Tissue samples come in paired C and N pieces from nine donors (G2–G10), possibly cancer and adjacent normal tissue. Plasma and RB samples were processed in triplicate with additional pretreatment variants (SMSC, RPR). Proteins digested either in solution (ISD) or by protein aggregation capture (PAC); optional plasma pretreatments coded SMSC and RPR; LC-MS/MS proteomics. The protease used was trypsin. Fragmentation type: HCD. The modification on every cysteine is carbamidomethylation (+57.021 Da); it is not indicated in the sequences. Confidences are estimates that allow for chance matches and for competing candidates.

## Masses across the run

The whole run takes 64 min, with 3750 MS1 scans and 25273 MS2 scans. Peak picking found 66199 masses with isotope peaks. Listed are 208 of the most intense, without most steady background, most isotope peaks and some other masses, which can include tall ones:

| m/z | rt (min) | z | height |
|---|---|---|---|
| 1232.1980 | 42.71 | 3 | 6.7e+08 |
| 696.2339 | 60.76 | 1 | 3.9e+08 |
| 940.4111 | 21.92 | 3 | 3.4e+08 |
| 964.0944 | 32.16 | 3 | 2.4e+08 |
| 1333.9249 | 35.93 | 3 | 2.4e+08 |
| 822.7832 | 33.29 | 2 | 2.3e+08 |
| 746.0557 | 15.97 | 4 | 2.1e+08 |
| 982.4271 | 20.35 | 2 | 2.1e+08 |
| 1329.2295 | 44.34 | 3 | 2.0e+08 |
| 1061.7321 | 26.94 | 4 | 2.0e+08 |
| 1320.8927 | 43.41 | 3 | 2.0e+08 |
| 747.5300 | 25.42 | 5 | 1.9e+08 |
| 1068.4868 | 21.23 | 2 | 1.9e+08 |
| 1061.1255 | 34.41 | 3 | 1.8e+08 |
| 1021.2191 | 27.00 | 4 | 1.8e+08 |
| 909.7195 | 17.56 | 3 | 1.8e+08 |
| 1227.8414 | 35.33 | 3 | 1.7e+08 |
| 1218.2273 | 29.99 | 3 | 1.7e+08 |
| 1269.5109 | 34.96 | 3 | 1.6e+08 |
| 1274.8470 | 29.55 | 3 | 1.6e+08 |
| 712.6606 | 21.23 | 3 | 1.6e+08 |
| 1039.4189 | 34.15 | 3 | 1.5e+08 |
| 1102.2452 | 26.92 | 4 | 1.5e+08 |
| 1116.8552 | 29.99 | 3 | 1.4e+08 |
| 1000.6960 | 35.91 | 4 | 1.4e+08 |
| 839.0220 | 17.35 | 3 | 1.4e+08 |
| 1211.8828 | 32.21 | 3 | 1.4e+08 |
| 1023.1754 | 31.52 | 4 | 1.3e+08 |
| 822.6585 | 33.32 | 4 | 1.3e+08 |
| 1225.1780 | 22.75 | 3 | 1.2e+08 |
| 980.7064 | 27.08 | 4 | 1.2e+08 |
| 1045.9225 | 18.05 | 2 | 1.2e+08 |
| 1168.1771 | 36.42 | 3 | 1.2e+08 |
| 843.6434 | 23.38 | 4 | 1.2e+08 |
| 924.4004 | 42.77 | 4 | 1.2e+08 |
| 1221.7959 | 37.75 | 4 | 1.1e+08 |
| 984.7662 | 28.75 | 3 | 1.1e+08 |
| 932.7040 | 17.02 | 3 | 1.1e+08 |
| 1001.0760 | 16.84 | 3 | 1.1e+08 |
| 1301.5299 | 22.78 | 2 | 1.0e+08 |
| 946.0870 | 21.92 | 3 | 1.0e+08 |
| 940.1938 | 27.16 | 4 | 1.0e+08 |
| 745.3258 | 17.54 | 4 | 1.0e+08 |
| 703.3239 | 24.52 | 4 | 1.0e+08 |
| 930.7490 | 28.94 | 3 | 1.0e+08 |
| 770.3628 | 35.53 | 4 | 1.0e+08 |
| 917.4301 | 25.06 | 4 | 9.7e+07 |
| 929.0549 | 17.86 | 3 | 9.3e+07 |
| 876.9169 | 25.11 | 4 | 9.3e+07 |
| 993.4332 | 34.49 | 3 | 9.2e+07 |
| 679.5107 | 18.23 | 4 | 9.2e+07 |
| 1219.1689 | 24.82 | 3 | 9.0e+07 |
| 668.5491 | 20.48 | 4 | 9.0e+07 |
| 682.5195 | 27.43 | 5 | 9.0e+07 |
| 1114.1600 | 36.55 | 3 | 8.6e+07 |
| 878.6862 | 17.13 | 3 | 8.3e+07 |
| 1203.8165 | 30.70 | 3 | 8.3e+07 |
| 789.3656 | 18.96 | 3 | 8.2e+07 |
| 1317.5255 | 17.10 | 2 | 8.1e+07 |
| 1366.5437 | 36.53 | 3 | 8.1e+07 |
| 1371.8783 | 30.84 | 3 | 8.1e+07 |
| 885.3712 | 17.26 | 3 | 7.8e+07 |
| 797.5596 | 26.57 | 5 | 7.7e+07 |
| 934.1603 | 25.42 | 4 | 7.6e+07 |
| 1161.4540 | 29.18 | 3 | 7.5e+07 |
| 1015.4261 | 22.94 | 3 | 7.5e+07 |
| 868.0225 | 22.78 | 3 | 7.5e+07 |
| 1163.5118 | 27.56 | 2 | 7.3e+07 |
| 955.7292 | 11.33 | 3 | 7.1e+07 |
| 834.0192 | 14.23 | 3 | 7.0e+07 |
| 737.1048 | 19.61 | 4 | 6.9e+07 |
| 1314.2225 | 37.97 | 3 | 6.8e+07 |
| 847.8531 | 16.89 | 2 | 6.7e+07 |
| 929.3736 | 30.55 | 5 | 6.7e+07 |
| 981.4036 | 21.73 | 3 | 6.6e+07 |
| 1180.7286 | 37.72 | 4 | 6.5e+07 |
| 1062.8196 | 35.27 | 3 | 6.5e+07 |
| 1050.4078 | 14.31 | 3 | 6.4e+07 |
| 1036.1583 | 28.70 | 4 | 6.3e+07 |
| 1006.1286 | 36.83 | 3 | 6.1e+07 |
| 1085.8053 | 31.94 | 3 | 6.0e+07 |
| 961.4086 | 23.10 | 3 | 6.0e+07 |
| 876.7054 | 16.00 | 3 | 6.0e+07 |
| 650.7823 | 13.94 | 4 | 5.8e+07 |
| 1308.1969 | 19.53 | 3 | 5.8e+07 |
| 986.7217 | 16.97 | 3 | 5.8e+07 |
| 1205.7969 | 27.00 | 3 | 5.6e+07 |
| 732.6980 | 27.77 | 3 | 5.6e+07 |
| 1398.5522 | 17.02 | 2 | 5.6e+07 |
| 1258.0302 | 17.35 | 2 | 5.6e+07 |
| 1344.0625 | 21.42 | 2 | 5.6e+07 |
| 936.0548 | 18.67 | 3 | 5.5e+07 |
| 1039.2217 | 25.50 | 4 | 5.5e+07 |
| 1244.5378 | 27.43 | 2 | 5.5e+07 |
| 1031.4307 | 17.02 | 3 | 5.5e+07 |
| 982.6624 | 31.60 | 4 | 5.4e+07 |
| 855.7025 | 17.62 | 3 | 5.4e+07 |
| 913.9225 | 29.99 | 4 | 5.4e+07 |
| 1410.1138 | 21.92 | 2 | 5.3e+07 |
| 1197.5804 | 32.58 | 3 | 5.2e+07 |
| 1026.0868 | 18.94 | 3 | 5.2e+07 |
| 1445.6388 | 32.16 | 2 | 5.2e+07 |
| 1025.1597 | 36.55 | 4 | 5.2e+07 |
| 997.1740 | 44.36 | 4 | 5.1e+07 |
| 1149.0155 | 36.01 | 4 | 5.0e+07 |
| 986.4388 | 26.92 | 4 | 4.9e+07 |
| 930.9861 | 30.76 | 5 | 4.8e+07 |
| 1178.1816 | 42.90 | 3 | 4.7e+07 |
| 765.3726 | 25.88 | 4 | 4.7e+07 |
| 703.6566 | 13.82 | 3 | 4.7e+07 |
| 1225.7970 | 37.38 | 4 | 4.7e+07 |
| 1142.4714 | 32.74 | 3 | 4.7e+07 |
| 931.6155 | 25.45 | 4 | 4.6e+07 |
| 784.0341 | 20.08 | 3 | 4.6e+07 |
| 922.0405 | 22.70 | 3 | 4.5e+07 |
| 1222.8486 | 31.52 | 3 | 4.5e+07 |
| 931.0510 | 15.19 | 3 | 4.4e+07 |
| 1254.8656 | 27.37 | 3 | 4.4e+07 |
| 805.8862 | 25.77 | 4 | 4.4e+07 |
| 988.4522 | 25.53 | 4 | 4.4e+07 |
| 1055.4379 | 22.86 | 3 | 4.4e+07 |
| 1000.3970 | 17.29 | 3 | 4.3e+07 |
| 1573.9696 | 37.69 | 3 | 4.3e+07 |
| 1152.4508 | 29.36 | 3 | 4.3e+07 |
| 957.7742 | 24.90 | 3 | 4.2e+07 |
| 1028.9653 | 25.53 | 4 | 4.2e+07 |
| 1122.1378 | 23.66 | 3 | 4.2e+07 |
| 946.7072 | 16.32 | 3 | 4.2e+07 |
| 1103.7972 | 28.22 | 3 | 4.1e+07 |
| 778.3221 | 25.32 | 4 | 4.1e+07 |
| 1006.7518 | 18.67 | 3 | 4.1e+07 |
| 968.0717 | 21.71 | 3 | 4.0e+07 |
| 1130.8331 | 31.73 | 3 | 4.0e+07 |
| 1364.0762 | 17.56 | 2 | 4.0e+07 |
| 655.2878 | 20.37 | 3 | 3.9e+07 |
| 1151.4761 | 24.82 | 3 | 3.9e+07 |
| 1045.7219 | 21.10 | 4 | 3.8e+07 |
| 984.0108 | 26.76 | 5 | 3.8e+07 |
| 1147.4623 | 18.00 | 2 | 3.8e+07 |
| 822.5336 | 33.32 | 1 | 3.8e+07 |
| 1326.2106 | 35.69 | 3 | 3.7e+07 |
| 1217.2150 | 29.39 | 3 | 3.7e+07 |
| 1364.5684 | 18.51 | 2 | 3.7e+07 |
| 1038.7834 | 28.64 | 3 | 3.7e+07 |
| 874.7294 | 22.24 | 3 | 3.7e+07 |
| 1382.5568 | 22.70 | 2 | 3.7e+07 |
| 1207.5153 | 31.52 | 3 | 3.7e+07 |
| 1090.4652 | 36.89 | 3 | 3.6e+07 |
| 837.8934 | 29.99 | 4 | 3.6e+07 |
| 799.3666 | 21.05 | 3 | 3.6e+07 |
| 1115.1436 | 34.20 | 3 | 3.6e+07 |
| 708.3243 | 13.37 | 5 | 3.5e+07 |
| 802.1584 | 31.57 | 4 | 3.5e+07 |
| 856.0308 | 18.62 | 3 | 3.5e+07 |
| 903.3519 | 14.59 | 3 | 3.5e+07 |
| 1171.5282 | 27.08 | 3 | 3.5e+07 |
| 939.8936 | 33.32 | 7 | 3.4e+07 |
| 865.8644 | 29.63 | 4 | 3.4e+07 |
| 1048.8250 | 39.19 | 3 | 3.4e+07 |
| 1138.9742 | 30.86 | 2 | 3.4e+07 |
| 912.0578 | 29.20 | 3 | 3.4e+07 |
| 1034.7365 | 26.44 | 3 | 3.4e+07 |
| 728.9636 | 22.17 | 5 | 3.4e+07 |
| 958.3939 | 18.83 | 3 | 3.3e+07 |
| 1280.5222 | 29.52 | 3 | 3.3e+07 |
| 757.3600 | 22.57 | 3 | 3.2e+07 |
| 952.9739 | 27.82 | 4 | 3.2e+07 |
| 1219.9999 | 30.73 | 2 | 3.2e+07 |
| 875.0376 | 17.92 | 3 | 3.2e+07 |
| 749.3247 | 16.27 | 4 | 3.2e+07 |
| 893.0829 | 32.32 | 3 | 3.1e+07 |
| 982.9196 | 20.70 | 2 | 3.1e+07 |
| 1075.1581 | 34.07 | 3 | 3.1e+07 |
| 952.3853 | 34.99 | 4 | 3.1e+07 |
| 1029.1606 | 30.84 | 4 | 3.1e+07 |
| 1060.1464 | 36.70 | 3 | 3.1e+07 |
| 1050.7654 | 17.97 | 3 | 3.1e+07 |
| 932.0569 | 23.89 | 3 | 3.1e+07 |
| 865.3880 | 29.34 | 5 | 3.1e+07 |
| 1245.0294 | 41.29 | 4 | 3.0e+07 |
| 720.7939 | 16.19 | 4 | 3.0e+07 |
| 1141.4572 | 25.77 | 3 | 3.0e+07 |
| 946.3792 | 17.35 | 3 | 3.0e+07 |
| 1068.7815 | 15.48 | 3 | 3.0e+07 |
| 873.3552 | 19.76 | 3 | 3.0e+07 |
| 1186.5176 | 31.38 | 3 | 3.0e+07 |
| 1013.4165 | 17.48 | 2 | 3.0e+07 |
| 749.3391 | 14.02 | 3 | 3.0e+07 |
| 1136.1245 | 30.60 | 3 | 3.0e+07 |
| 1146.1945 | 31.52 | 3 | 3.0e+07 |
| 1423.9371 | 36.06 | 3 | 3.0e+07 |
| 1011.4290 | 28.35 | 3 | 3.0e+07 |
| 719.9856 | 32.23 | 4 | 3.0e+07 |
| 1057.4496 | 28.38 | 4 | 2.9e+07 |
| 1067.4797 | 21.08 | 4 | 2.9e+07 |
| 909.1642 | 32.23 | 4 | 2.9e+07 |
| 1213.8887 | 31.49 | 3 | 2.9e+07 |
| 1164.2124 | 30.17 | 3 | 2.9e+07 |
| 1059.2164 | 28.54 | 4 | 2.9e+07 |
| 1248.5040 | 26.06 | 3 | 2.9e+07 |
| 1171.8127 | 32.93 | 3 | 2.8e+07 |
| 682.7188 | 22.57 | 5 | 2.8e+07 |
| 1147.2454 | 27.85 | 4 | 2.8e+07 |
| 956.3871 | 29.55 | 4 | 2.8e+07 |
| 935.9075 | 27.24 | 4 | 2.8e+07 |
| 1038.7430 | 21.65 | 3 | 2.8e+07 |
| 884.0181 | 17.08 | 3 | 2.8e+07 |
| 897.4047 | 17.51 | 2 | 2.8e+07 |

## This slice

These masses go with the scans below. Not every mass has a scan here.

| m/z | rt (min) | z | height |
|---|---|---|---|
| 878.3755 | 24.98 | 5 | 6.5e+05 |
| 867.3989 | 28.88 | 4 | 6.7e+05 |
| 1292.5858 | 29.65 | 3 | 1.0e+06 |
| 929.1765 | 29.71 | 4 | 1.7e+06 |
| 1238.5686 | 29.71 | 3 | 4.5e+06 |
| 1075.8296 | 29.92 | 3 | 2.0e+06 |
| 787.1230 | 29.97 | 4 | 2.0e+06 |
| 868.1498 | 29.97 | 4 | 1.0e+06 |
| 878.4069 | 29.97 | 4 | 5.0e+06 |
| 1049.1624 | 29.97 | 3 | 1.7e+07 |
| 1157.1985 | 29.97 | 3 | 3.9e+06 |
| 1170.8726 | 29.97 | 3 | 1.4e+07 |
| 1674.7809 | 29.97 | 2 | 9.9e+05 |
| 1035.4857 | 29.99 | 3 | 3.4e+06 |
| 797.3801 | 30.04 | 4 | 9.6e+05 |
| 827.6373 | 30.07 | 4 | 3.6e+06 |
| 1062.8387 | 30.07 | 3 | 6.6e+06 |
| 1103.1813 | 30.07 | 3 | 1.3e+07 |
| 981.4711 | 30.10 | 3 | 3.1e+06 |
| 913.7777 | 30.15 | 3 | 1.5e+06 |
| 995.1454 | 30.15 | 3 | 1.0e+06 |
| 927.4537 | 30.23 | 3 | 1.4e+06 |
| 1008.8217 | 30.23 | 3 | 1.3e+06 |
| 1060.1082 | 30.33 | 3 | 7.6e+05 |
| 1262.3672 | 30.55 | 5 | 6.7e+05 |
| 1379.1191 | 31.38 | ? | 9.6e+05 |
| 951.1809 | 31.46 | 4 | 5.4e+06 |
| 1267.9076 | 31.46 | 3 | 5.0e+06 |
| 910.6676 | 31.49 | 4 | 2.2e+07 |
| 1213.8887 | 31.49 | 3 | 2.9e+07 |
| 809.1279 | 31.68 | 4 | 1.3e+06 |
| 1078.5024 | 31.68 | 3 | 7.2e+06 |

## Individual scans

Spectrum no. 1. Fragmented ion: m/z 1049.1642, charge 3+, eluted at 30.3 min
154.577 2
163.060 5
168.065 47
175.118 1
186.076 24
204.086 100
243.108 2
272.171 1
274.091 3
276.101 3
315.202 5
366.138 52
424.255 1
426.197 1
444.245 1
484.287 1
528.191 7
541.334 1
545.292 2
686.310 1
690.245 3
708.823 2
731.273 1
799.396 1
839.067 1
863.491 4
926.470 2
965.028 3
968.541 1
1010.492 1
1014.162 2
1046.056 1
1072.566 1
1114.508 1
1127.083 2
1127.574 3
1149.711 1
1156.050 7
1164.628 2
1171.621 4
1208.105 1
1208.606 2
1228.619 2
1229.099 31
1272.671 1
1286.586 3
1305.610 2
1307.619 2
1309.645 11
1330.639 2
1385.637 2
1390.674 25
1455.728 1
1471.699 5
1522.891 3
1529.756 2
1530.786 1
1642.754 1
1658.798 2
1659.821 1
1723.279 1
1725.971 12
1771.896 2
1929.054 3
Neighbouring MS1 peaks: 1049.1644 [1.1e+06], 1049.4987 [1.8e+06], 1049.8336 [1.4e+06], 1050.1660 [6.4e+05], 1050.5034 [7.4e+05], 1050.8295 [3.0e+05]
Possible identities: no peptide assigned

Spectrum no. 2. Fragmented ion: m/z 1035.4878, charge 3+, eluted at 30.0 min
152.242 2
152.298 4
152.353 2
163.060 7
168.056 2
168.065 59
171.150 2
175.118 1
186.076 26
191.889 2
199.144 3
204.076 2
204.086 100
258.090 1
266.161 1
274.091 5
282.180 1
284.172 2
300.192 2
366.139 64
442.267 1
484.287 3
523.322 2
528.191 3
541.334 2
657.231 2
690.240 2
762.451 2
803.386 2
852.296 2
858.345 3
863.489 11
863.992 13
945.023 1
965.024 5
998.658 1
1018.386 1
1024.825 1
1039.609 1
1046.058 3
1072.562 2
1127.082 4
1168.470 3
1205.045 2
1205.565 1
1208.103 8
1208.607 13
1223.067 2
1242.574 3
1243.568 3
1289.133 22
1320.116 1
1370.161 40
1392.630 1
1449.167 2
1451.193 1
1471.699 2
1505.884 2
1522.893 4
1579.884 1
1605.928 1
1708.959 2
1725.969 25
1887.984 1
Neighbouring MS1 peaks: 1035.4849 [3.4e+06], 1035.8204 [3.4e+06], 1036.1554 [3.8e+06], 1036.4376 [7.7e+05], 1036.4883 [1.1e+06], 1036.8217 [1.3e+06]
Possible identities:
1) VVTVAALGTN[+1581.5551]ISIHK (90%)
Peak identities:
y2: 284.172
y4: 484.287
b2: 199.144
b3: 300.192
b6: 541.334
b11: 1039.609
y2-H2O: 266.161
b3-H2O: 282.180
b6-H2O: 523.322
a2: 171.150
oxonium HexNAc-2H2O: 168.065
oxonium HexNAc-H2O: 186.076
oxonium HexNAc: 204.086
oxonium HexHexNAc: 366.139
oxonium Hex2HexNAc: 528.191
Y1 2+: 863.489
Y2 2+: 965.024
Y3 2+: 1046.058
Y4 2+: 1127.082
Y5 2+: 1208.103
Y0: 1522.893
Y1: 1725.969
Y1 2+ 13C: 863.992
Y5 2+ 13C: 1208.607

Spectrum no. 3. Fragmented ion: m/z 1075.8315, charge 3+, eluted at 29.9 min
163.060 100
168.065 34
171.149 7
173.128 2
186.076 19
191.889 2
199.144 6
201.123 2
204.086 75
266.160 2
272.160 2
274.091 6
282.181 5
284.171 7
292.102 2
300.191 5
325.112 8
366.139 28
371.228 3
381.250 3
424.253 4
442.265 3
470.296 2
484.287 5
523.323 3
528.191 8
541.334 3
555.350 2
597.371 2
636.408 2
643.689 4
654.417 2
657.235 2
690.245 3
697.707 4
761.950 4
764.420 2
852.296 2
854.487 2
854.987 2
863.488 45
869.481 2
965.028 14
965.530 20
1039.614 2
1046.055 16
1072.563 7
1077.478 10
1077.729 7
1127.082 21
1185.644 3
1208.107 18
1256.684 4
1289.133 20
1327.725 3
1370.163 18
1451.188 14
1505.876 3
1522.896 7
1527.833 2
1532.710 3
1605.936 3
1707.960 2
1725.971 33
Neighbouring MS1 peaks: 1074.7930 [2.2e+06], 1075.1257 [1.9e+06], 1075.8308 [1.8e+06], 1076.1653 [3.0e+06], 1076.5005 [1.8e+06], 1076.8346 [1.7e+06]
Possible identities:
1) VVTVAALGTNISIHK carrying about 1703 Da of N-glycan of unsettled composition (90%)
Peak identities:
y2: 284.171
y4: 484.287
y5: 597.371
y8: 869.481
b2: 199.144
b3: 300.191
b5: 470.296
b6: 541.334
b7: 654.417
b11: 1039.614
y2-H2O: 266.160
y9-NH3: 965.530
b3-H2O: 282.181
b4-H2O: 381.250
b6-H2O: 523.323
b7-H2O: 636.408
a2: 171.149
oxonium HexNAc-2H2O: 168.065
oxonium HexNAc-H2O: 186.076
oxonium HexNAc: 204.086
oxonium HexHexNAc: 366.139
oxonium Hex2HexNAc: 528.191
Y2 3+: 643.689
Y3 3+: 697.707
Y0 2+: 761.950
Y1 2+: 863.488
Y2 2+: 965.028
Y3 2+: 1046.055
Y4 2+: 1127.082
Y5 2+: 1208.107
Y0: 1522.896
Y1: 1725.971
internal VT-CO: 173.128
internal VT: 201.123
internal TVA: 272.160
internal VTVA: 371.228

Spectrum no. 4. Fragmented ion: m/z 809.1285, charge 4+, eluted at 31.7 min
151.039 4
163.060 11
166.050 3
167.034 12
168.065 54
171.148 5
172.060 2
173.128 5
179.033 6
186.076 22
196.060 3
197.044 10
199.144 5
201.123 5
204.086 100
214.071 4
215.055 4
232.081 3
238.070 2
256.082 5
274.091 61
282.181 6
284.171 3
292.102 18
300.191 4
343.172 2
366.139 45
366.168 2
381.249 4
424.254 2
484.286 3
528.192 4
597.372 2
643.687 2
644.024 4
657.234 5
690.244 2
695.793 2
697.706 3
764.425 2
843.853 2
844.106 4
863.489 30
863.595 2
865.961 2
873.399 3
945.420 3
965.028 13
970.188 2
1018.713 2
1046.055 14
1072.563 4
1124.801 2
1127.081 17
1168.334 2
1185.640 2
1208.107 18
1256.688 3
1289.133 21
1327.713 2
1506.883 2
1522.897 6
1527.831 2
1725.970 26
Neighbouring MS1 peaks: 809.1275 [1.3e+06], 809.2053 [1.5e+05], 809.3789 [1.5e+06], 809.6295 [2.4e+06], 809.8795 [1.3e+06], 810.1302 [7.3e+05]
Possible identities:
1) VVTVAALGTN[+1710.5977]ISIHK (90%)
Peak identities:
y2: 284.171
y4: 484.286
y5: 597.372
b2: 199.144
b3: 300.191
b3-H2O: 282.181
b4-H2O: 381.249
a2: 171.148
oxonium HexNAc-2H2O: 168.065
oxonium HexNAc-H2O: 186.076
oxonium HexNAc: 204.086
oxonium NeuAc-H2O: 274.091
oxonium NeuAc: 292.102
oxonium HexHexNAc: 366.139
oxonium Hex2HexNAc: 528.192
Y2 3+: 643.687
oxonium HexHexNAcNeuAc: 657.234
Y3 3+: 697.706
Y1 2+: 863.489
Y2 2+: 965.028
Y3 2+: 1046.055
Y4 2+: 1127.081
Y5 2+: 1208.107
Y0: 1522.897
Y1: 1725.970
internal VT-CO: 173.128
internal VT: 201.123
Y2 3+ 13C: 644.024

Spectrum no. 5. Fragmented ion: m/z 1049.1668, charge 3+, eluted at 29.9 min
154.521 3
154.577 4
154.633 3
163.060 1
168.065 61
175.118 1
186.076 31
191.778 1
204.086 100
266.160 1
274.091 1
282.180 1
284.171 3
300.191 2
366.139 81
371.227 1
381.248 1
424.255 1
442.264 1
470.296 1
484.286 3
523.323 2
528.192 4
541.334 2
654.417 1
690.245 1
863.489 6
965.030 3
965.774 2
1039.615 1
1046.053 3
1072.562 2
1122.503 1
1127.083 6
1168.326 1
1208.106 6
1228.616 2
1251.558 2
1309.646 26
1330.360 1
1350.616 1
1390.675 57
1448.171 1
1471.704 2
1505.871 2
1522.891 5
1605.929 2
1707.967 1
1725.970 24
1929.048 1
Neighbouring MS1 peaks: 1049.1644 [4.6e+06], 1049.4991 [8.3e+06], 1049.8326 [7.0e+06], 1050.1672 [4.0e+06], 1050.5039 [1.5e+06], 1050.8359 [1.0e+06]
Possible identities:
1) VVTVAALGTN[+1622.5816]ISIHK (90%)
Peak identities:
y2: 284.171
y4: 484.286
b3: 300.191
b5: 470.296
b6: 541.334
b7: 654.417
b11: 1039.615
y2-H2O: 266.160
b3-H2O: 282.180
b4-H2O: 381.248
b6-H2O: 523.323
oxonium HexNAc-2H2O: 168.065
oxonium HexNAc-H2O: 186.076
oxonium HexNAc: 204.086
oxonium HexHexNAc: 366.139
oxonium Hex2HexNAc: 528.192
Y1 2+: 863.489
Y2 2+: 965.030
Y3 2+: 1046.053
Y4 2+: 1127.083
Y5 2+: 1208.106
Y0: 1522.891
Y1: 1725.970
Y2: 1929.048
internal VTVA: 371.227

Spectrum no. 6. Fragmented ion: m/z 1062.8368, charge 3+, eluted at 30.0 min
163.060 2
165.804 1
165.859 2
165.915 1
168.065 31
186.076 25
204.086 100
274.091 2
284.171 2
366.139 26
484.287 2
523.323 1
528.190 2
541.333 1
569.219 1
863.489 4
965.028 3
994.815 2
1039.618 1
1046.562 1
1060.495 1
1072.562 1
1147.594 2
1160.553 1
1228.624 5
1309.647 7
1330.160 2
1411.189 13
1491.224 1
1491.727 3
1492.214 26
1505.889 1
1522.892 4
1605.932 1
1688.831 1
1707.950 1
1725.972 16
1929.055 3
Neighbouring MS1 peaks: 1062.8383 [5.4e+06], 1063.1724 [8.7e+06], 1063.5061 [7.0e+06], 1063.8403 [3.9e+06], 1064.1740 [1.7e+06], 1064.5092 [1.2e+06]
Possible identities:
1) VVTVAALGTN[+1663.6082]ISIHK (90%)
Peak identities:
y2: 284.171
y4: 484.287
b6: 541.333
b11: 1039.618
b6-H2O: 523.323
oxonium HexNAc-2H2O: 168.065
oxonium HexNAc-H2O: 186.076
oxonium HexNAc: 204.086
oxonium HexHexNAc: 366.139
oxonium Hex2HexNAc: 528.190
Y1 2+: 863.489
Y2 2+: 965.028
Y0: 1522.892
Y1: 1725.972
Y2: 1929.055

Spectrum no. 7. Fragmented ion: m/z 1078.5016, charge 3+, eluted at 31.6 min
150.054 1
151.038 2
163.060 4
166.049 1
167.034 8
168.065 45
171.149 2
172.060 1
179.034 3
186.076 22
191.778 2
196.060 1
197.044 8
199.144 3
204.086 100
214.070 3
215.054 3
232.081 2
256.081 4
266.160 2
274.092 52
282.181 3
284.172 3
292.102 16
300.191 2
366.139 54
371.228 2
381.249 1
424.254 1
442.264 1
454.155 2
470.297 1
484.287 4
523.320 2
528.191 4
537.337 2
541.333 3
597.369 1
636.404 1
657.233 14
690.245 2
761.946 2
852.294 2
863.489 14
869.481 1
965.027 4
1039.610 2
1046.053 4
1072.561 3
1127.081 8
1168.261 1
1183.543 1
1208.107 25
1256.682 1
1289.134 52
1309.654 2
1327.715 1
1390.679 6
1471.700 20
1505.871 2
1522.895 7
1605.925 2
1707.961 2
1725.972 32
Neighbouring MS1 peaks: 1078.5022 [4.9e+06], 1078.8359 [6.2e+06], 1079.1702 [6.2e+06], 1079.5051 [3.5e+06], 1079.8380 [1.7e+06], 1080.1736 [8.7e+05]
Possible identities:
1) VVTVAALGTN[+1710.5977]ISIHK (90%)
Peak identities:
y2: 284.172
y4: 484.287
y5: 597.369
y8: 869.481
b2: 199.144
b3: 300.191
b5: 470.297
b6: 541.333
b11: 1039.610
y2-H2O: 266.160
b3-H2O: 282.181
b4-H2O: 381.249
b6-H2O: 523.320
b7-H2O: 636.404
a2: 171.149
oxonium HexNAc-2H2O: 168.065
oxonium HexNAc-H2O: 186.076
oxonium HexNAc: 204.086
oxonium NeuAc-H2O: 274.092
oxonium NeuAc: 292.102
oxonium HexHexNAc: 366.139
oxonium Hex2HexNAc: 528.191
oxonium HexHexNAcNeuAc: 657.233
Y0 2+: 761.946
Y1 2+: 863.489
Y2 2+: 965.027
Y3 2+: 1046.053
Y4 2+: 1127.081
Y5 2+: 1208.107
Y0: 1522.895
Y1: 1725.972
internal VTVA: 371.228

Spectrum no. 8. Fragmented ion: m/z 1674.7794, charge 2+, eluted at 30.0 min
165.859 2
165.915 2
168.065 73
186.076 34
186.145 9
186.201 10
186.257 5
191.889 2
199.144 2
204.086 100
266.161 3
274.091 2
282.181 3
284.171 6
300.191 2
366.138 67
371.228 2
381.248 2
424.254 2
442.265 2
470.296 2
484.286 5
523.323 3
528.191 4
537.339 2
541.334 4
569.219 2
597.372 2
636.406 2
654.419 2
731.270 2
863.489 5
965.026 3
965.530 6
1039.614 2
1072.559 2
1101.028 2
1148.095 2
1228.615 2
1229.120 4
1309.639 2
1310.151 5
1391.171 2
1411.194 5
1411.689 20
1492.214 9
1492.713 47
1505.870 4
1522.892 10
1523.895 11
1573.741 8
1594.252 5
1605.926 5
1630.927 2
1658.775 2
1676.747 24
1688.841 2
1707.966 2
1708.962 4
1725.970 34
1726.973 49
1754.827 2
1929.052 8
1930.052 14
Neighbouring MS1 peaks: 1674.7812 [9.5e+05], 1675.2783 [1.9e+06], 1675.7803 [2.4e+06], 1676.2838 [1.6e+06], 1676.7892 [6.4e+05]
Possible identities:
1) VVTVAALGTN[+1825.6610]ISIHK (90%)
Peak identities:
y2: 284.171
y4: 484.286
y5: 597.372
b2: 199.144
b3: 300.191
b5: 470.296
b6: 541.334
b7: 654.419
b11: 1039.614
y2-H2O: 266.161
b3-H2O: 282.181
b4-H2O: 381.248
b6-H2O: 523.323
b7-H2O: 636.406
oxonium HexNAc-2H2O: 168.065
oxonium HexNAc-H2O: 186.076
oxonium HexNAc: 204.086
oxonium HexHexNAc: 366.138
oxonium Hex2HexNAc: 528.191
Y1 2+: 863.489
Y2 2+: 965.026
Y0: 1522.892
Y1: 1725.970
Y2: 1929.052
internal VTVA: 371.228
Y2 2+ 13C: 965.530
Y0 13C: 1523.895
Y1 13C: 1726.973
Y2 13C: 1930.052

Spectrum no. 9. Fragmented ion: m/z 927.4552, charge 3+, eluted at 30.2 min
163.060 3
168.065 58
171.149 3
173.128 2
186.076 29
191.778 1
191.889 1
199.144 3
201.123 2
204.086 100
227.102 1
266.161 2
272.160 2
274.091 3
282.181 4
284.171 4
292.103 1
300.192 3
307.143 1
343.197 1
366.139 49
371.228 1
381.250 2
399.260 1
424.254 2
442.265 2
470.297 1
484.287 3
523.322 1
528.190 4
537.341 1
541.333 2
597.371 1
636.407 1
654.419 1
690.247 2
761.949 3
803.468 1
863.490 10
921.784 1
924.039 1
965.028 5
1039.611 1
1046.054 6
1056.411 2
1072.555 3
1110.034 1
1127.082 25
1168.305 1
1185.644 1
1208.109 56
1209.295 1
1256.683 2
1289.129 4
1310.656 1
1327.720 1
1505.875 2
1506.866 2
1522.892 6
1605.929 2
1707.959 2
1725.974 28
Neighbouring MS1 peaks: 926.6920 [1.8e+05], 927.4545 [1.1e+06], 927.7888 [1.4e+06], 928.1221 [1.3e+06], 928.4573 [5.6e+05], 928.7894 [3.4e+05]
Possible identities:
1) VVTVAALGTNISIHK with an N-glycan of about 1257 Da, composition not settled (90%)
Peak identities:
y2: 284.171
y4: 484.287
y5: 597.371
b2: 199.144
b3: 300.192
b4: 399.260
b5: 470.297
b6: 541.333
b7: 654.419
b11: 1039.611
y2-H2O: 266.161
b3-H2O: 282.181
b4-H2O: 381.250
b6-H2O: 523.322
b7-H2O: 636.407
a2: 171.149
oxonium HexNAc-2H2O: 168.065
oxonium HexNAc-H2O: 186.076
oxonium HexNAc: 204.086
oxonium HexHexNAc: 366.139
oxonium Hex2HexNAc: 528.190
Y0 2+: 761.949
Y1 2+: 863.490
Y2 2+: 965.028
Y3 2+: 1046.054
Y4 2+: 1127.082
Y5 2+: 1208.109
Y0: 1522.892
Y1: 1725.974
internal VT-CO: 173.128
internal VT: 201.123
internal TVA: 272.160
internal TVAA: 343.197
internal VTVA: 371.228

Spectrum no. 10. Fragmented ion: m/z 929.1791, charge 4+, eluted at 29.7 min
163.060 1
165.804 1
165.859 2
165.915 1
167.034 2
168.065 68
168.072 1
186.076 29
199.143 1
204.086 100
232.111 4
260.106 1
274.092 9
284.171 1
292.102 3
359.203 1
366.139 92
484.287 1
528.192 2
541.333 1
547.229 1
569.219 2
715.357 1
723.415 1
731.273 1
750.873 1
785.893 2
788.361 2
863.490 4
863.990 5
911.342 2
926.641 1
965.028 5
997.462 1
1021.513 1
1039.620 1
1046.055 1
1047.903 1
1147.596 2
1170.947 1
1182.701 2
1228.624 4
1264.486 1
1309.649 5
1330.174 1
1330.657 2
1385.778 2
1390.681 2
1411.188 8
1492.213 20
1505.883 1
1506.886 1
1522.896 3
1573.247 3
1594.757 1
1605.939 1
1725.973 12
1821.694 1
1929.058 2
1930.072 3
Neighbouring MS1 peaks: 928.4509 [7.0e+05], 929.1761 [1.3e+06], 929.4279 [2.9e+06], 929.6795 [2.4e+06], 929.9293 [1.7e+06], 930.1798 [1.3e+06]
Possible identities:
1) VVTVAALGTNISIHK carrying about 2191 Da of N-glycan of unsettled composition (90%)
Peak identities:
y2: 284.171
y4: 484.287
b2: 199.143
b6: 541.333
b11: 1039.620
oxonium HexNAc-2H2O: 168.065
oxonium HexNAc-H2O: 186.076
oxonium HexNAc: 204.086
oxonium HexHexNAc: 366.139
oxonium Hex2HexNAc: 528.192
Y1 2+: 863.490
Y2 2+: 965.028
Y3 2+: 1046.055
Y0: 1522.896
Y1: 1725.973
Y2: 1929.058
Y1 2+ 13C: 863.990
Y2 13C: 1930.072

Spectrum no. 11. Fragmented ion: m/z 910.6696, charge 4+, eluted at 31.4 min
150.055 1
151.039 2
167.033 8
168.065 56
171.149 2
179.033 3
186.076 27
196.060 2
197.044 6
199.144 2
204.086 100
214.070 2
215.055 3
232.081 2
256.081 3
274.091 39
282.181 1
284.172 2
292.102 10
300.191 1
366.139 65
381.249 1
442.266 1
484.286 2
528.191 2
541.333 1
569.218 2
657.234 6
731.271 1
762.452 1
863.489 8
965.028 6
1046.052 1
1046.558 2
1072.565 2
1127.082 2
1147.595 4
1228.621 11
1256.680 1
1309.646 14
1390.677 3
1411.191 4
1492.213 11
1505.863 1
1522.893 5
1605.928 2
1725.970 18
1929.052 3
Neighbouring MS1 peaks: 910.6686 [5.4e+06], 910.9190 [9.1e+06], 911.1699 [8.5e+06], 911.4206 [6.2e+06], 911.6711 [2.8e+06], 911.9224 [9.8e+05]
Possible identities:
1) VVTVAALGTN[+2116.7564]ISIHK (90%)
Peak identities:
y2: 284.172
y4: 484.286
b2: 199.144
b3: 300.191
b6: 541.333
b3-H2O: 282.181
b4-H2O: 381.249
a2: 171.149
oxonium HexNAc-2H2O: 168.065
oxonium HexNAc-H2O: 186.076
oxonium HexNAc: 204.086
oxonium NeuAc-H2O: 274.091
oxonium NeuAc: 292.102
oxonium HexHexNAc: 366.139
oxonium Hex2HexNAc: 528.191
oxonium HexHexNAcNeuAc: 657.234
Y1 2+: 863.489
Y2 2+: 965.028
Y3 2+: 1046.052
Y4 2+: 1127.082
Y0: 1522.893
Y1: 1725.970
Y2: 1929.052
Y3 2+ 13C: 1046.558

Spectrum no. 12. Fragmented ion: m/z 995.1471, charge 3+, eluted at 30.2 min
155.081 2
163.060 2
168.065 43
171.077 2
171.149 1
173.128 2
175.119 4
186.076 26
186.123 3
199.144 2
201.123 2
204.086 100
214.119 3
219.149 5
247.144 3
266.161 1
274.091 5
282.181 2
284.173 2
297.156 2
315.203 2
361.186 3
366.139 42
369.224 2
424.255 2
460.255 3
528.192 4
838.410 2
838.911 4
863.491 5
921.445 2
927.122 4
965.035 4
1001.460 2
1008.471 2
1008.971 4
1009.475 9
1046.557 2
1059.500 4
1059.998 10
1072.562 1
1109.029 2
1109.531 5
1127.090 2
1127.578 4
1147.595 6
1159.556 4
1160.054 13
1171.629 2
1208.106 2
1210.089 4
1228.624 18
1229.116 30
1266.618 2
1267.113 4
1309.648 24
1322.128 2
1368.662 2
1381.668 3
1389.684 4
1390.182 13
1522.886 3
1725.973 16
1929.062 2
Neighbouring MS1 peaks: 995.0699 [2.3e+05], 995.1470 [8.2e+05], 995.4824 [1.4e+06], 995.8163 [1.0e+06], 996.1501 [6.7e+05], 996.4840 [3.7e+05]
Possible identities: not identified

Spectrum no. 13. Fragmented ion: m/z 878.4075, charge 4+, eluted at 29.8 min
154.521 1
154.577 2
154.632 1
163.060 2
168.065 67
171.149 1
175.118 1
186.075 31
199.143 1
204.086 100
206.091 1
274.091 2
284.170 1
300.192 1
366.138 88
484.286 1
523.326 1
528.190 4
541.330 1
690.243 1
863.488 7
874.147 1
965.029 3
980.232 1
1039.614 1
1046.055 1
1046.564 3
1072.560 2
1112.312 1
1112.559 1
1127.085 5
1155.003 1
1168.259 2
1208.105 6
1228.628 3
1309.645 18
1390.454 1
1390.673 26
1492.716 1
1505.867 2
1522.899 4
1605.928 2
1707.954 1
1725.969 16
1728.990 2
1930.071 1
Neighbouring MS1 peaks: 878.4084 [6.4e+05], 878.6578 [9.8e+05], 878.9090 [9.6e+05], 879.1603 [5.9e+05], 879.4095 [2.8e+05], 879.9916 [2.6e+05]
Possible identities:
1) VVTVAALGTN[+1987.7138]ISIHK (90%)
Peak identities:
y2: 284.170
y4: 484.286
b2: 199.143
b3: 300.192
b6: 541.330
b11: 1039.614
b6-H2O: 523.326
a2: 171.149
oxonium HexNAc-2H2O: 168.065
oxonium HexNAc-H2O: 186.075
oxonium HexNAc: 204.086
oxonium HexHexNAc: 366.138
oxonium Hex2HexNAc: 528.190
Y1 2+: 863.488
Y2 2+: 965.029
Y3 2+: 1046.055
Y4 2+: 1127.085
Y5 2+: 1208.105
Y0: 1522.899
Y1: 1725.969
Y3 2+ 13C: 1046.564

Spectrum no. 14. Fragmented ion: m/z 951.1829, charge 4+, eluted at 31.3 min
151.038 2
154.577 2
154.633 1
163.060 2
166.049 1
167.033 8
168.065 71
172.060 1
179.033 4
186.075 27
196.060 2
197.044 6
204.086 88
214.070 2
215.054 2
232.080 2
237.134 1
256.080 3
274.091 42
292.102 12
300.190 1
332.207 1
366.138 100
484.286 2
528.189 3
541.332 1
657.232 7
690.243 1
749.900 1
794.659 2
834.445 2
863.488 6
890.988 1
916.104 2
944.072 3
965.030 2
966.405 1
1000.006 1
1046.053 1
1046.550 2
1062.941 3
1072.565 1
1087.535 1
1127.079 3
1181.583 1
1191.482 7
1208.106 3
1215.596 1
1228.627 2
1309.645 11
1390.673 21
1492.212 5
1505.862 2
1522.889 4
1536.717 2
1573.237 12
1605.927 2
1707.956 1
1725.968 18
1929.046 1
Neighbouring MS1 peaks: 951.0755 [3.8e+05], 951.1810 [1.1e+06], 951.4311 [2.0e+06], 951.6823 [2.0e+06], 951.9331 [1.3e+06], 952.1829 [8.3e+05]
Possible identities:
1) VVTVAALGTN[+2278.8092]ISIHK (90%)
Peak identities:
y4: 484.286
b3: 300.190
b6: 541.332
oxonium HexNAc-2H2O: 168.065
oxonium HexNAc-H2O: 186.075
oxonium HexNAc: 204.086
oxonium NeuAc-H2O: 274.091
oxonium NeuAc: 292.102
oxonium HexHexNAc: 366.138
oxonium Hex2HexNAc: 528.189
oxonium HexHexNAcNeuAc: 657.232
Y1 2+: 863.488
Y2 2+: 965.030
Y3 2+: 1046.053
Y4 2+: 1127.079
Y5 2+: 1208.106
Y0: 1522.889
Y1: 1725.968
Y2: 1929.046
Y3 2+ 13C: 1046.550

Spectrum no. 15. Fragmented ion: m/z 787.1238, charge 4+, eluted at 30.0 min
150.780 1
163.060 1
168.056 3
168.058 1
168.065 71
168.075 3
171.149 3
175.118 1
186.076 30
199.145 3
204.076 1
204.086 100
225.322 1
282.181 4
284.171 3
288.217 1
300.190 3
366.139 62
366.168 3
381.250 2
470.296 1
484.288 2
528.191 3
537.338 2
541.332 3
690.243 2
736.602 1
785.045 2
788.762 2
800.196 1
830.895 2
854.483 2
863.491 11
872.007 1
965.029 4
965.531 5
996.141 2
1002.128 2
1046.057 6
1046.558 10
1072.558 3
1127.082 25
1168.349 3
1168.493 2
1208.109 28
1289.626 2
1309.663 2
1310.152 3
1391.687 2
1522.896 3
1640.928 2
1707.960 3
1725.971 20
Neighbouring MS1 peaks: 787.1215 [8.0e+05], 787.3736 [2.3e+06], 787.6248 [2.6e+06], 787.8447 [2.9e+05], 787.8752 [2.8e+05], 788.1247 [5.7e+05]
Possible identities:
1) VVTVAALGTN[+1622.5816]ISIHK (90%)
Peak identities:
y2: 284.171
y4: 484.288
b2: 199.145
b3: 300.190
b5: 470.296
b6: 541.332
y9-NH3: 965.531
b3-H2O: 282.181
b4-H2O: 381.250
a2: 171.149
oxonium HexNAc-2H2O: 168.065
oxonium HexNAc-H2O: 186.076
oxonium HexNAc: 204.086
oxonium HexHexNAc: 366.139
oxonium Hex2HexNAc: 528.191
Y1 2+: 863.491
Y2 2+: 965.029
Y3 2+: 1046.057
Y4 2+: 1127.082
Y5 2+: 1208.109
Y0: 1522.896
Y1: 1725.971
Y3 2+ 13C: 1046.558

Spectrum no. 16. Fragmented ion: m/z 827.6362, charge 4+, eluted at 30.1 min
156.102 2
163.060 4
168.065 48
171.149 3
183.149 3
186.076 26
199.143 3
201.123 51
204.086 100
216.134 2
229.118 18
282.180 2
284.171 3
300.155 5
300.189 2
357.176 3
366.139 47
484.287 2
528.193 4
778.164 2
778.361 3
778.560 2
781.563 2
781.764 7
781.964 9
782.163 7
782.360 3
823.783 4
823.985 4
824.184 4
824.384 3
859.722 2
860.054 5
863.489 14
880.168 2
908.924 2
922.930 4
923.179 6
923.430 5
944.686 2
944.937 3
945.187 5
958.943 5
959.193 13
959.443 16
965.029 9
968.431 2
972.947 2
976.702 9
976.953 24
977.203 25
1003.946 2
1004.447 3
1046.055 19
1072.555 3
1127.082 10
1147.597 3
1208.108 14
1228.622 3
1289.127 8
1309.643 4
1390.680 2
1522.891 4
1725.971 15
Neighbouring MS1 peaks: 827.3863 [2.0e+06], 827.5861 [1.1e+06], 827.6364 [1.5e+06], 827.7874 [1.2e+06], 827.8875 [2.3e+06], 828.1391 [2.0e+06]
Possible identities:
1) VVTVAALGTN[+1784.6344]ISIHK (90%)
Peak identities:
y2: 284.171
y4: 484.287
b2: 199.143
b3: 300.189
b3-H2O: 282.180
a2: 171.149
oxonium HexNAc-2H2O: 168.065
oxonium HexNAc-H2O: 186.076
oxonium HexNAc: 204.086
oxonium HexHexNAc: 366.139
oxonium Hex2HexNAc: 528.193
Y1 2+: 863.489
Y2 2+: 965.029
Y3 2+: 1046.055
Y4 2+: 1127.082
Y5 2+: 1208.108
Y0: 1522.891
Y1: 1725.971
internal VT: 201.123

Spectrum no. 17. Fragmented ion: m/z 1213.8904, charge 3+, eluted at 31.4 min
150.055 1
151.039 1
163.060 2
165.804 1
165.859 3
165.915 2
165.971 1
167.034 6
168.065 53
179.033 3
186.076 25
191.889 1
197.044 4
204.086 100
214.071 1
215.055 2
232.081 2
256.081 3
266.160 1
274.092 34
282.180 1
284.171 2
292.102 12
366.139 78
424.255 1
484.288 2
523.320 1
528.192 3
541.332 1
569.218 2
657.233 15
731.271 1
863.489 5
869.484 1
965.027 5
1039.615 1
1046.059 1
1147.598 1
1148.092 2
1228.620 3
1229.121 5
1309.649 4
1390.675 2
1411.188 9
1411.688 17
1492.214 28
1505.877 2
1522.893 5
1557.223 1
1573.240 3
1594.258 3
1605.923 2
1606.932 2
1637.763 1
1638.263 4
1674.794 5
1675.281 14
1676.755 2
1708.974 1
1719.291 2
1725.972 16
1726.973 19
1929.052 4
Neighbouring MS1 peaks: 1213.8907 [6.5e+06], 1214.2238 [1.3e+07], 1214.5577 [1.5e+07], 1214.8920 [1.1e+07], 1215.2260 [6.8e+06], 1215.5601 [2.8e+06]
Possible identities:
1) VVTVAALGTN[+2116.7564]ISIHK (90%)
Peak identities:
y2: 284.171
y4: 484.288
y8: 869.484
b6: 541.332
b11: 1039.615
y2-H2O: 266.160
b3-H2O: 282.180
b6-H2O: 523.320
oxonium HexNAc-2H2O: 168.065
oxonium HexNAc-H2O: 186.076
oxonium HexNAc: 204.086
oxonium NeuAc-H2O: 274.092
oxonium NeuAc: 292.102
oxonium HexHexNAc: 366.139
oxonium Hex2HexNAc: 528.192
oxonium HexHexNAcNeuAc: 657.233
Y1 2+: 863.489
Y2 2+: 965.027
Y3 2+: 1046.059
Y0: 1522.893
Y1: 1725.972
Y2: 1929.052
Y1 13C: 1726.973

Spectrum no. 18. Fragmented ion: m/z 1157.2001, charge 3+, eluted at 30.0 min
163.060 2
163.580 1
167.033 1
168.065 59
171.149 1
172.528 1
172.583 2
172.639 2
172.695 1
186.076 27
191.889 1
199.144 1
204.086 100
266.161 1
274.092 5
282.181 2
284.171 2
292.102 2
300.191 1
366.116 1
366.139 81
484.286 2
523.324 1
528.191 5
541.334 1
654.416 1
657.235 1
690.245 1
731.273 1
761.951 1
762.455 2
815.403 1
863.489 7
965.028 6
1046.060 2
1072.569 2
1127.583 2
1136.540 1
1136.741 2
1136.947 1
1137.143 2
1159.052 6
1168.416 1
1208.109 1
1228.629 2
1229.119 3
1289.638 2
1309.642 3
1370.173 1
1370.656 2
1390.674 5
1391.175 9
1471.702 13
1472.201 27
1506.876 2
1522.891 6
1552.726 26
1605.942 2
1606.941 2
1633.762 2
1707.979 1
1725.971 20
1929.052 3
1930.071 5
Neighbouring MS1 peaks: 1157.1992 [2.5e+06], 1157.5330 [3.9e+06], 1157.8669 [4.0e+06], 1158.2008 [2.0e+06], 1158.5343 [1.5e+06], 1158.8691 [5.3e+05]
Possible identities:
1) VVTVAALGTNISIHK carrying about 1947 Da of N-glycan of unsettled composition (90%)
Peak identities:
y2: 284.171
y4: 484.286
b2: 199.144
b3: 300.191
b6: 541.334
b7: 654.416
y2-H2O: 266.161
b3-H2O: 282.181
b6-H2O: 523.324
a2: 171.149
oxonium HexNAc-2H2O: 168.065
oxonium HexNAc-H2O: 186.076
oxonium HexNAc: 204.086
oxonium HexHexNAc: 366.139
oxonium Hex2HexNAc: 528.191
Y0 2+: 761.951
Y1 2+: 863.489
Y2 2+: 965.028
Y3 2+: 1046.060
Y5 2+: 1208.109
Y0: 1522.891
Y1: 1725.971
Y2: 1929.052
Y0 2+ 13C: 762.455
Y2 13C: 1930.071

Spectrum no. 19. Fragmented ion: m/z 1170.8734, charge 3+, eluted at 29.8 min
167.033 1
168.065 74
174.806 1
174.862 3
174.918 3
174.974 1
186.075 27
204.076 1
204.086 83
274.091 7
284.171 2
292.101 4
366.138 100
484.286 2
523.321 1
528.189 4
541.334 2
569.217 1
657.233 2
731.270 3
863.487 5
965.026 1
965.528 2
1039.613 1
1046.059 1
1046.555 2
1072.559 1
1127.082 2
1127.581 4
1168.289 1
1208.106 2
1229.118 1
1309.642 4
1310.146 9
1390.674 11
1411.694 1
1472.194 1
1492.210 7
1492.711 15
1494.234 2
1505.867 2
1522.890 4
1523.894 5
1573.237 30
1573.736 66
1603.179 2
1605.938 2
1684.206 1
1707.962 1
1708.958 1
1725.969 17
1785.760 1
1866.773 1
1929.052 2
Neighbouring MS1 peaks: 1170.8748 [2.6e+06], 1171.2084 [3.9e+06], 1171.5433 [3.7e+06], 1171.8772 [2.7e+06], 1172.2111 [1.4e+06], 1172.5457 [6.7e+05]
Possible identities:
1) VVTVAALGTNISIHK carrying about 1988 Da of N-glycan of unsettled composition (90%)
Peak identities:
y2: 284.171
y4: 484.286
b6: 541.334
b11: 1039.613
y9-NH3: 965.528
b6-H2O: 523.321
oxonium HexNAc-2H2O: 168.065
oxonium HexNAc-H2O: 186.075
oxonium HexNAc: 204.086
oxonium HexHexNAc: 366.138
oxonium Hex2HexNAc: 528.189
Y1 2+: 863.487
Y2 2+: 965.026
Y3 2+: 1046.059
Y4 2+: 1127.082
Y5 2+: 1208.106
Y0: 1522.890
Y1: 1725.969
Y2: 1929.052
Y3 2+ 13C: 1046.555
Y4 2+ 13C: 1127.581
Y0 13C: 1523.894

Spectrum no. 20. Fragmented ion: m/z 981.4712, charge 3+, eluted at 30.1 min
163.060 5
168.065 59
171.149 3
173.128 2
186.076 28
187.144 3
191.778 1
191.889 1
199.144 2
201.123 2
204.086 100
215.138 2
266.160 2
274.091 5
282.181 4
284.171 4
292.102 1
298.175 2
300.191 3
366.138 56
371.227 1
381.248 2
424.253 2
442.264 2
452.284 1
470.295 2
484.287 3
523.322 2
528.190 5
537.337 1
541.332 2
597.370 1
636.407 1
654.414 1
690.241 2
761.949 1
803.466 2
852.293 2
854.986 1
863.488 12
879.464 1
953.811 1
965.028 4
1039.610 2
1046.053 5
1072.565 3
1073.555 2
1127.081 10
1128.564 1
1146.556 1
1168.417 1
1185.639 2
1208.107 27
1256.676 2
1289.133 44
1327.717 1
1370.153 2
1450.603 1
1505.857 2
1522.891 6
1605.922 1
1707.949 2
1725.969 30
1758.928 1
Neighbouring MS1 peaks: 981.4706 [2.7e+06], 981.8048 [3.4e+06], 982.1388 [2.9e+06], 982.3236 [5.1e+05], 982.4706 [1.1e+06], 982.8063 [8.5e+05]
Possible identities:
1) VVTVAALGTNISIHK plus an N-glycan near 1420 Da; its composition is open (90%)
Peak identities:
y2: 284.171
y4: 484.287
y5: 597.370
b2: 199.144
b3: 300.191
b5: 470.295
b6: 541.332
b7: 654.414
b11: 1039.610
y2-H2O: 266.160
b3-H2O: 282.181
b4-H2O: 381.248
b5-H2O: 452.284
b6-H2O: 523.322
b7-H2O: 636.407
a2: 171.149
oxonium HexNAc-2H2O: 168.065
oxonium HexNAc-H2O: 186.076
oxonium HexNAc: 204.086
oxonium HexHexNAc: 366.138
oxonium Hex2HexNAc: 528.190
Y0 2+: 761.949
Y1 2+: 863.488
Y2 2+: 965.028
Y3 2+: 1046.053
Y4 2+: 1127.081
Y5 2+: 1208.107
Y0: 1522.891
Y1: 1725.969
internal VT-CO: 173.128
internal VT: 201.123
internal VTVA: 371.227

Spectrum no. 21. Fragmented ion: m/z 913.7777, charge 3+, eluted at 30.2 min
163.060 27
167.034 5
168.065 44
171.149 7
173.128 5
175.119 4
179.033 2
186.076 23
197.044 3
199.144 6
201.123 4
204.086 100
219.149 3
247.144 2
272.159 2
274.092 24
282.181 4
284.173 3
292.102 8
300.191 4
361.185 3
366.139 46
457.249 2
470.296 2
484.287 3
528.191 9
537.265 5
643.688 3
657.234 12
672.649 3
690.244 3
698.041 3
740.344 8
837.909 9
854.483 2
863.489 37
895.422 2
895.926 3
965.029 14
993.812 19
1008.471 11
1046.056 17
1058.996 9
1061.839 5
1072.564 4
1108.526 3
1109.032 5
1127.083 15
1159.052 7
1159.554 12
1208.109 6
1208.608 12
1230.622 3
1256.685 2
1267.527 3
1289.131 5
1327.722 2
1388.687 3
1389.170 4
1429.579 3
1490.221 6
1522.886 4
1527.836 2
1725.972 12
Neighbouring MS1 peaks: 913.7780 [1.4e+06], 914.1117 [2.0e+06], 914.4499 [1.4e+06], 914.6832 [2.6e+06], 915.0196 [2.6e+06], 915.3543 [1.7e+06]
Possible identities:
1) VVTVAALGTNISIHK with an N-glycan of about 1216 Da, composition not settled (90%)
Peak identities:
y2: 284.173
y4: 484.287
b2: 199.144
b3: 300.191
b5: 470.296
b3-H2O: 282.181
a2: 171.149
oxonium HexNAc-2H2O: 168.065
oxonium HexNAc-H2O: 186.076
oxonium HexNAc: 204.086
oxonium HexHexNAc: 366.139
oxonium Hex2HexNAc: 528.191
Y2 3+: 643.688
Y1 2+: 863.489
Y2 2+: 965.029
Y3 2+: 1046.056
Y4 2+: 1127.083
Y5 2+: 1208.109
Y0: 1522.886
Y1: 1725.972
internal VT-CO: 173.128
internal VT: 201.123
internal TVA: 272.159
Y5 2+ 13C: 1208.608

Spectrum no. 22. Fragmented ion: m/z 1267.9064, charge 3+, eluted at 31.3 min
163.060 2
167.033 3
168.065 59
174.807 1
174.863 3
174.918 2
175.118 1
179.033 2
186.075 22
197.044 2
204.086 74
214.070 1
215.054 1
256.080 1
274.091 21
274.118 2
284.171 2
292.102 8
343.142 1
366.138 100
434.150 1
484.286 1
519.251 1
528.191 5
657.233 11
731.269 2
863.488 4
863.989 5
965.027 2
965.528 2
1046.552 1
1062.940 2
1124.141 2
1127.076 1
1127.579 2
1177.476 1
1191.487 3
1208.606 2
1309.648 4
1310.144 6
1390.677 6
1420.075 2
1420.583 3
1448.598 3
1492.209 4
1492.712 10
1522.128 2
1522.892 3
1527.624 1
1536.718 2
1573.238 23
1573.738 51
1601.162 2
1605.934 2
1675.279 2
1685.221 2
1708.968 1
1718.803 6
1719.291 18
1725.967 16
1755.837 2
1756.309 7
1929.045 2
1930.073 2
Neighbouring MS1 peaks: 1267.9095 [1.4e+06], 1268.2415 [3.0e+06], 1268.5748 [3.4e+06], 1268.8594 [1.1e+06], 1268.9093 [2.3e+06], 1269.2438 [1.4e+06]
Possible identities: unidentified

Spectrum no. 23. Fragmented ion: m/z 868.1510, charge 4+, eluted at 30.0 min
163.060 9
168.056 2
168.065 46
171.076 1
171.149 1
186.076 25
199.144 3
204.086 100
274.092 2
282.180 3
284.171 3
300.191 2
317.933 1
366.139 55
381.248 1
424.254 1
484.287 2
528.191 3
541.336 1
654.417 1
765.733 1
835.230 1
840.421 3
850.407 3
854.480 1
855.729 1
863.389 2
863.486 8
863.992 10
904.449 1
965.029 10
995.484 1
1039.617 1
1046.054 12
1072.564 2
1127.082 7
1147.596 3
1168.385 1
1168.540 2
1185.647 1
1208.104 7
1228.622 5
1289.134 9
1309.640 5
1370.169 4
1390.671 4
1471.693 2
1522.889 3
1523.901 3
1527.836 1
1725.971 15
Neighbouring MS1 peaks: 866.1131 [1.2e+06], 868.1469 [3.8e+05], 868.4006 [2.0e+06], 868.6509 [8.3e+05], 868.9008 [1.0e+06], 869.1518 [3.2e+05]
Possible identities:
1) VVTVAALGTN[+1946.6873]ISIHK (90%)
Peak identities:
y2: 284.171
y4: 484.287
b2: 199.144
b3: 300.191
b6: 541.336
b7: 654.417
b11: 1039.617
b3-H2O: 282.180
b4-H2O: 381.248
a2: 171.149
oxonium HexNAc-2H2O: 168.065
oxonium HexNAc-H2O: 186.076
oxonium HexNAc: 204.086
oxonium HexHexNAc: 366.139
oxonium Hex2HexNAc: 528.191
Y1 2+: 863.486
Y2 2+: 965.029
Y3 2+: 1046.054
Y4 2+: 1127.082
Y5 2+: 1208.104
Y0: 1522.889
Y1: 1725.971
Y1 2+ 13C: 863.992
Y0 13C: 1523.901

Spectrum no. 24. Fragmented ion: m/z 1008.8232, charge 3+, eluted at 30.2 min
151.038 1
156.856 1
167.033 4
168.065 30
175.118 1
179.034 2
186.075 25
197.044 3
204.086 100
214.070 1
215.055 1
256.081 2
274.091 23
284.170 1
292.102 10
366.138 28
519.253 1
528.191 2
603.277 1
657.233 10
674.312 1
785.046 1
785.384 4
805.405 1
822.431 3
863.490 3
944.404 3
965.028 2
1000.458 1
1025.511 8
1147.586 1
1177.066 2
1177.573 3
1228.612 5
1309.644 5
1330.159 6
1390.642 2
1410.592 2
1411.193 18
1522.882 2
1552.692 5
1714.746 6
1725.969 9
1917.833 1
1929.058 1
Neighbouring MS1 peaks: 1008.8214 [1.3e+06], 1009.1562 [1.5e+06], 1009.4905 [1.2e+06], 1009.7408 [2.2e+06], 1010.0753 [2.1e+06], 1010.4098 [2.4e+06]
Possible identities: no reliable match

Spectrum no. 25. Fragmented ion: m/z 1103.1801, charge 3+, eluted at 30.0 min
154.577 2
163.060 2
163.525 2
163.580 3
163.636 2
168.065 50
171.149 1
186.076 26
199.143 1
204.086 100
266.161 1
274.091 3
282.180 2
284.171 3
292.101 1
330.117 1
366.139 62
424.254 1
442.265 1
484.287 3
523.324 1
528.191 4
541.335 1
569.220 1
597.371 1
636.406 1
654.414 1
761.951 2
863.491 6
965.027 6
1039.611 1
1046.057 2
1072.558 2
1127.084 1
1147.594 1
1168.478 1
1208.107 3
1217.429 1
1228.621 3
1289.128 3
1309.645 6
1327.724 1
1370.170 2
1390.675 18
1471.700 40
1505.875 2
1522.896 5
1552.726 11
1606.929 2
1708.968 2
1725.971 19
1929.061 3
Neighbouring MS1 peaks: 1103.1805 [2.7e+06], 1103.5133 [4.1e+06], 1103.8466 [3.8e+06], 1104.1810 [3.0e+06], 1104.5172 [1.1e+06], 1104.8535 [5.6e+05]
Possible identities:
1) VVTVAALGTNISIHK with an N-glycan of about 1785 Da, composition not settled (90%)
Peak identities:
y2: 284.171
y4: 484.287
y5: 597.371
b2: 199.143
b6: 541.335
b7: 654.414
b11: 1039.611
y2-H2O: 266.161
b3-H2O: 282.180
b6-H2O: 523.324
b7-H2O: 636.406
a2: 171.149
oxonium HexNAc-2H2O: 168.065
oxonium HexNAc-H2O: 186.076
oxonium HexNAc: 204.086
oxonium HexHexNAc: 366.139
oxonium Hex2HexNAc: 528.191
Y0 2+: 761.951
Y1 2+: 863.491
Y2 2+: 965.027
Y3 2+: 1046.057
Y4 2+: 1127.084
Y5 2+: 1208.107
Y0: 1522.896
Y1: 1725.971
Y2: 1929.061

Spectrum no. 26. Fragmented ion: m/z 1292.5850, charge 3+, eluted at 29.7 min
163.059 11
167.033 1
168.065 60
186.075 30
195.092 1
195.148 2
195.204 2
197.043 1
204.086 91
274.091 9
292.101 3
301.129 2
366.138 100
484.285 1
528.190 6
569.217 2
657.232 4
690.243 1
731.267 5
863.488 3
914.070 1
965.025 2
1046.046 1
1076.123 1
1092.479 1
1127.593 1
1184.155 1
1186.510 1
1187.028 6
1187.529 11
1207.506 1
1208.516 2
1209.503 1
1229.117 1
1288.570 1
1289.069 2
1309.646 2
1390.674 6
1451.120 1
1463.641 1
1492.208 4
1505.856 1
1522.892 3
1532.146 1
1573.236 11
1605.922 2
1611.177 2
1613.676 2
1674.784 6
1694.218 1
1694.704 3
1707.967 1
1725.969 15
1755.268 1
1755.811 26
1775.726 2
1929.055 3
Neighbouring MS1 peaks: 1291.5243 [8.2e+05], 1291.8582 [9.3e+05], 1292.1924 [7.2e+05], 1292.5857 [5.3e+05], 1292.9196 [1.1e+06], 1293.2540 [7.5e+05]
Possible identities: no peptide assigned

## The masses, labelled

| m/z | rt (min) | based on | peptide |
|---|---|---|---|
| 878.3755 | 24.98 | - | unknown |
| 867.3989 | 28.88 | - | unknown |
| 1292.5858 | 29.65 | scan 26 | unknown |
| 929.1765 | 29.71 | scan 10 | VVTVAALGTNISIHK, glycosylated (about 2191 Da of glycan, composition uncertain) |
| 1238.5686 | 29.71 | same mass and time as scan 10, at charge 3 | VVTVAALGTNISIHK carrying about 2191 Da of N-glycan of unsettled composition |
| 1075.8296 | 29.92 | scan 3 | VVTVAALGTNISIHK with an N-glycan of about 1703 Da, composition not settled |
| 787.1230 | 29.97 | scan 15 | VVTVAALGTN[+1622.5816]ISIHK |
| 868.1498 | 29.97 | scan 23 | VVTVAALGTN[+1946.6873]ISIHK |
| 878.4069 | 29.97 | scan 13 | VVTVAALGTN[+1987.7138]ISIHK |
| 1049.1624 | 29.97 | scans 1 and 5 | VVTVAALGTN[+1622.5816]ISIHK |
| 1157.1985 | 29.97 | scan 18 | VVTVAALGTNISIHK, glycosylated (about 1947 Da of glycan, composition uncertain) |
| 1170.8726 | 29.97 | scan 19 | VVTVAALGTNISIHK, glycosylated (about 1988 Da of glycan, composition uncertain) |
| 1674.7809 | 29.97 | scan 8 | VVTVAALGTN[+1825.6610]ISIHK |
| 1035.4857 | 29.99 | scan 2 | VVTVAALGTN[+1581.5551]ISIHK |
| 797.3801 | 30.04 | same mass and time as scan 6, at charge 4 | VVTVAALGTN[+1663.6082]ISIHK |
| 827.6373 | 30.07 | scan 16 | VVTVAALGTN[+1784.6344]ISIHK |
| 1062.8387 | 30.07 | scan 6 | VVTVAALGTN[+1663.6082]ISIHK |
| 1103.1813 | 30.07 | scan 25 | VVTVAALGTNISIHK, glycosylated (about 1785 Da of glycan, composition uncertain) |
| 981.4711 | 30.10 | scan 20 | VVTVAALGTNISIHK carrying about 1420 Da of N-glycan of unsettled composition |
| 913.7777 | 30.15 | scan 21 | VVTVAALGTNISIHK plus an N-glycan near 1216 Da; its composition is open |
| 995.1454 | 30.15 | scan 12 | unknown |
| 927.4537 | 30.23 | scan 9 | VVTVAALGTNISIHK plus an N-glycan near 1257 Da; its composition is open |
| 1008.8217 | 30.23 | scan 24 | unknown |
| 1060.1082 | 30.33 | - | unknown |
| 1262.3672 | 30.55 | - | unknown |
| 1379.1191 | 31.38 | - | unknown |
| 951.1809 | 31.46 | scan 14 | VVTVAALGTN[+2278.8092]ISIHK |
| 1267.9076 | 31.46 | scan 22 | unknown |
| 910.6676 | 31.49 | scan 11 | VVTVAALGTN[+2116.7564]ISIHK |
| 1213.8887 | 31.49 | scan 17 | VVTVAALGTN[+2116.7564]ISIHK |
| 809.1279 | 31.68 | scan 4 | VVTVAALGTN[+1710.5977]ISIHK |
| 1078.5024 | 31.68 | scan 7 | VVTVAALGTN[+1710.5977]ISIHK |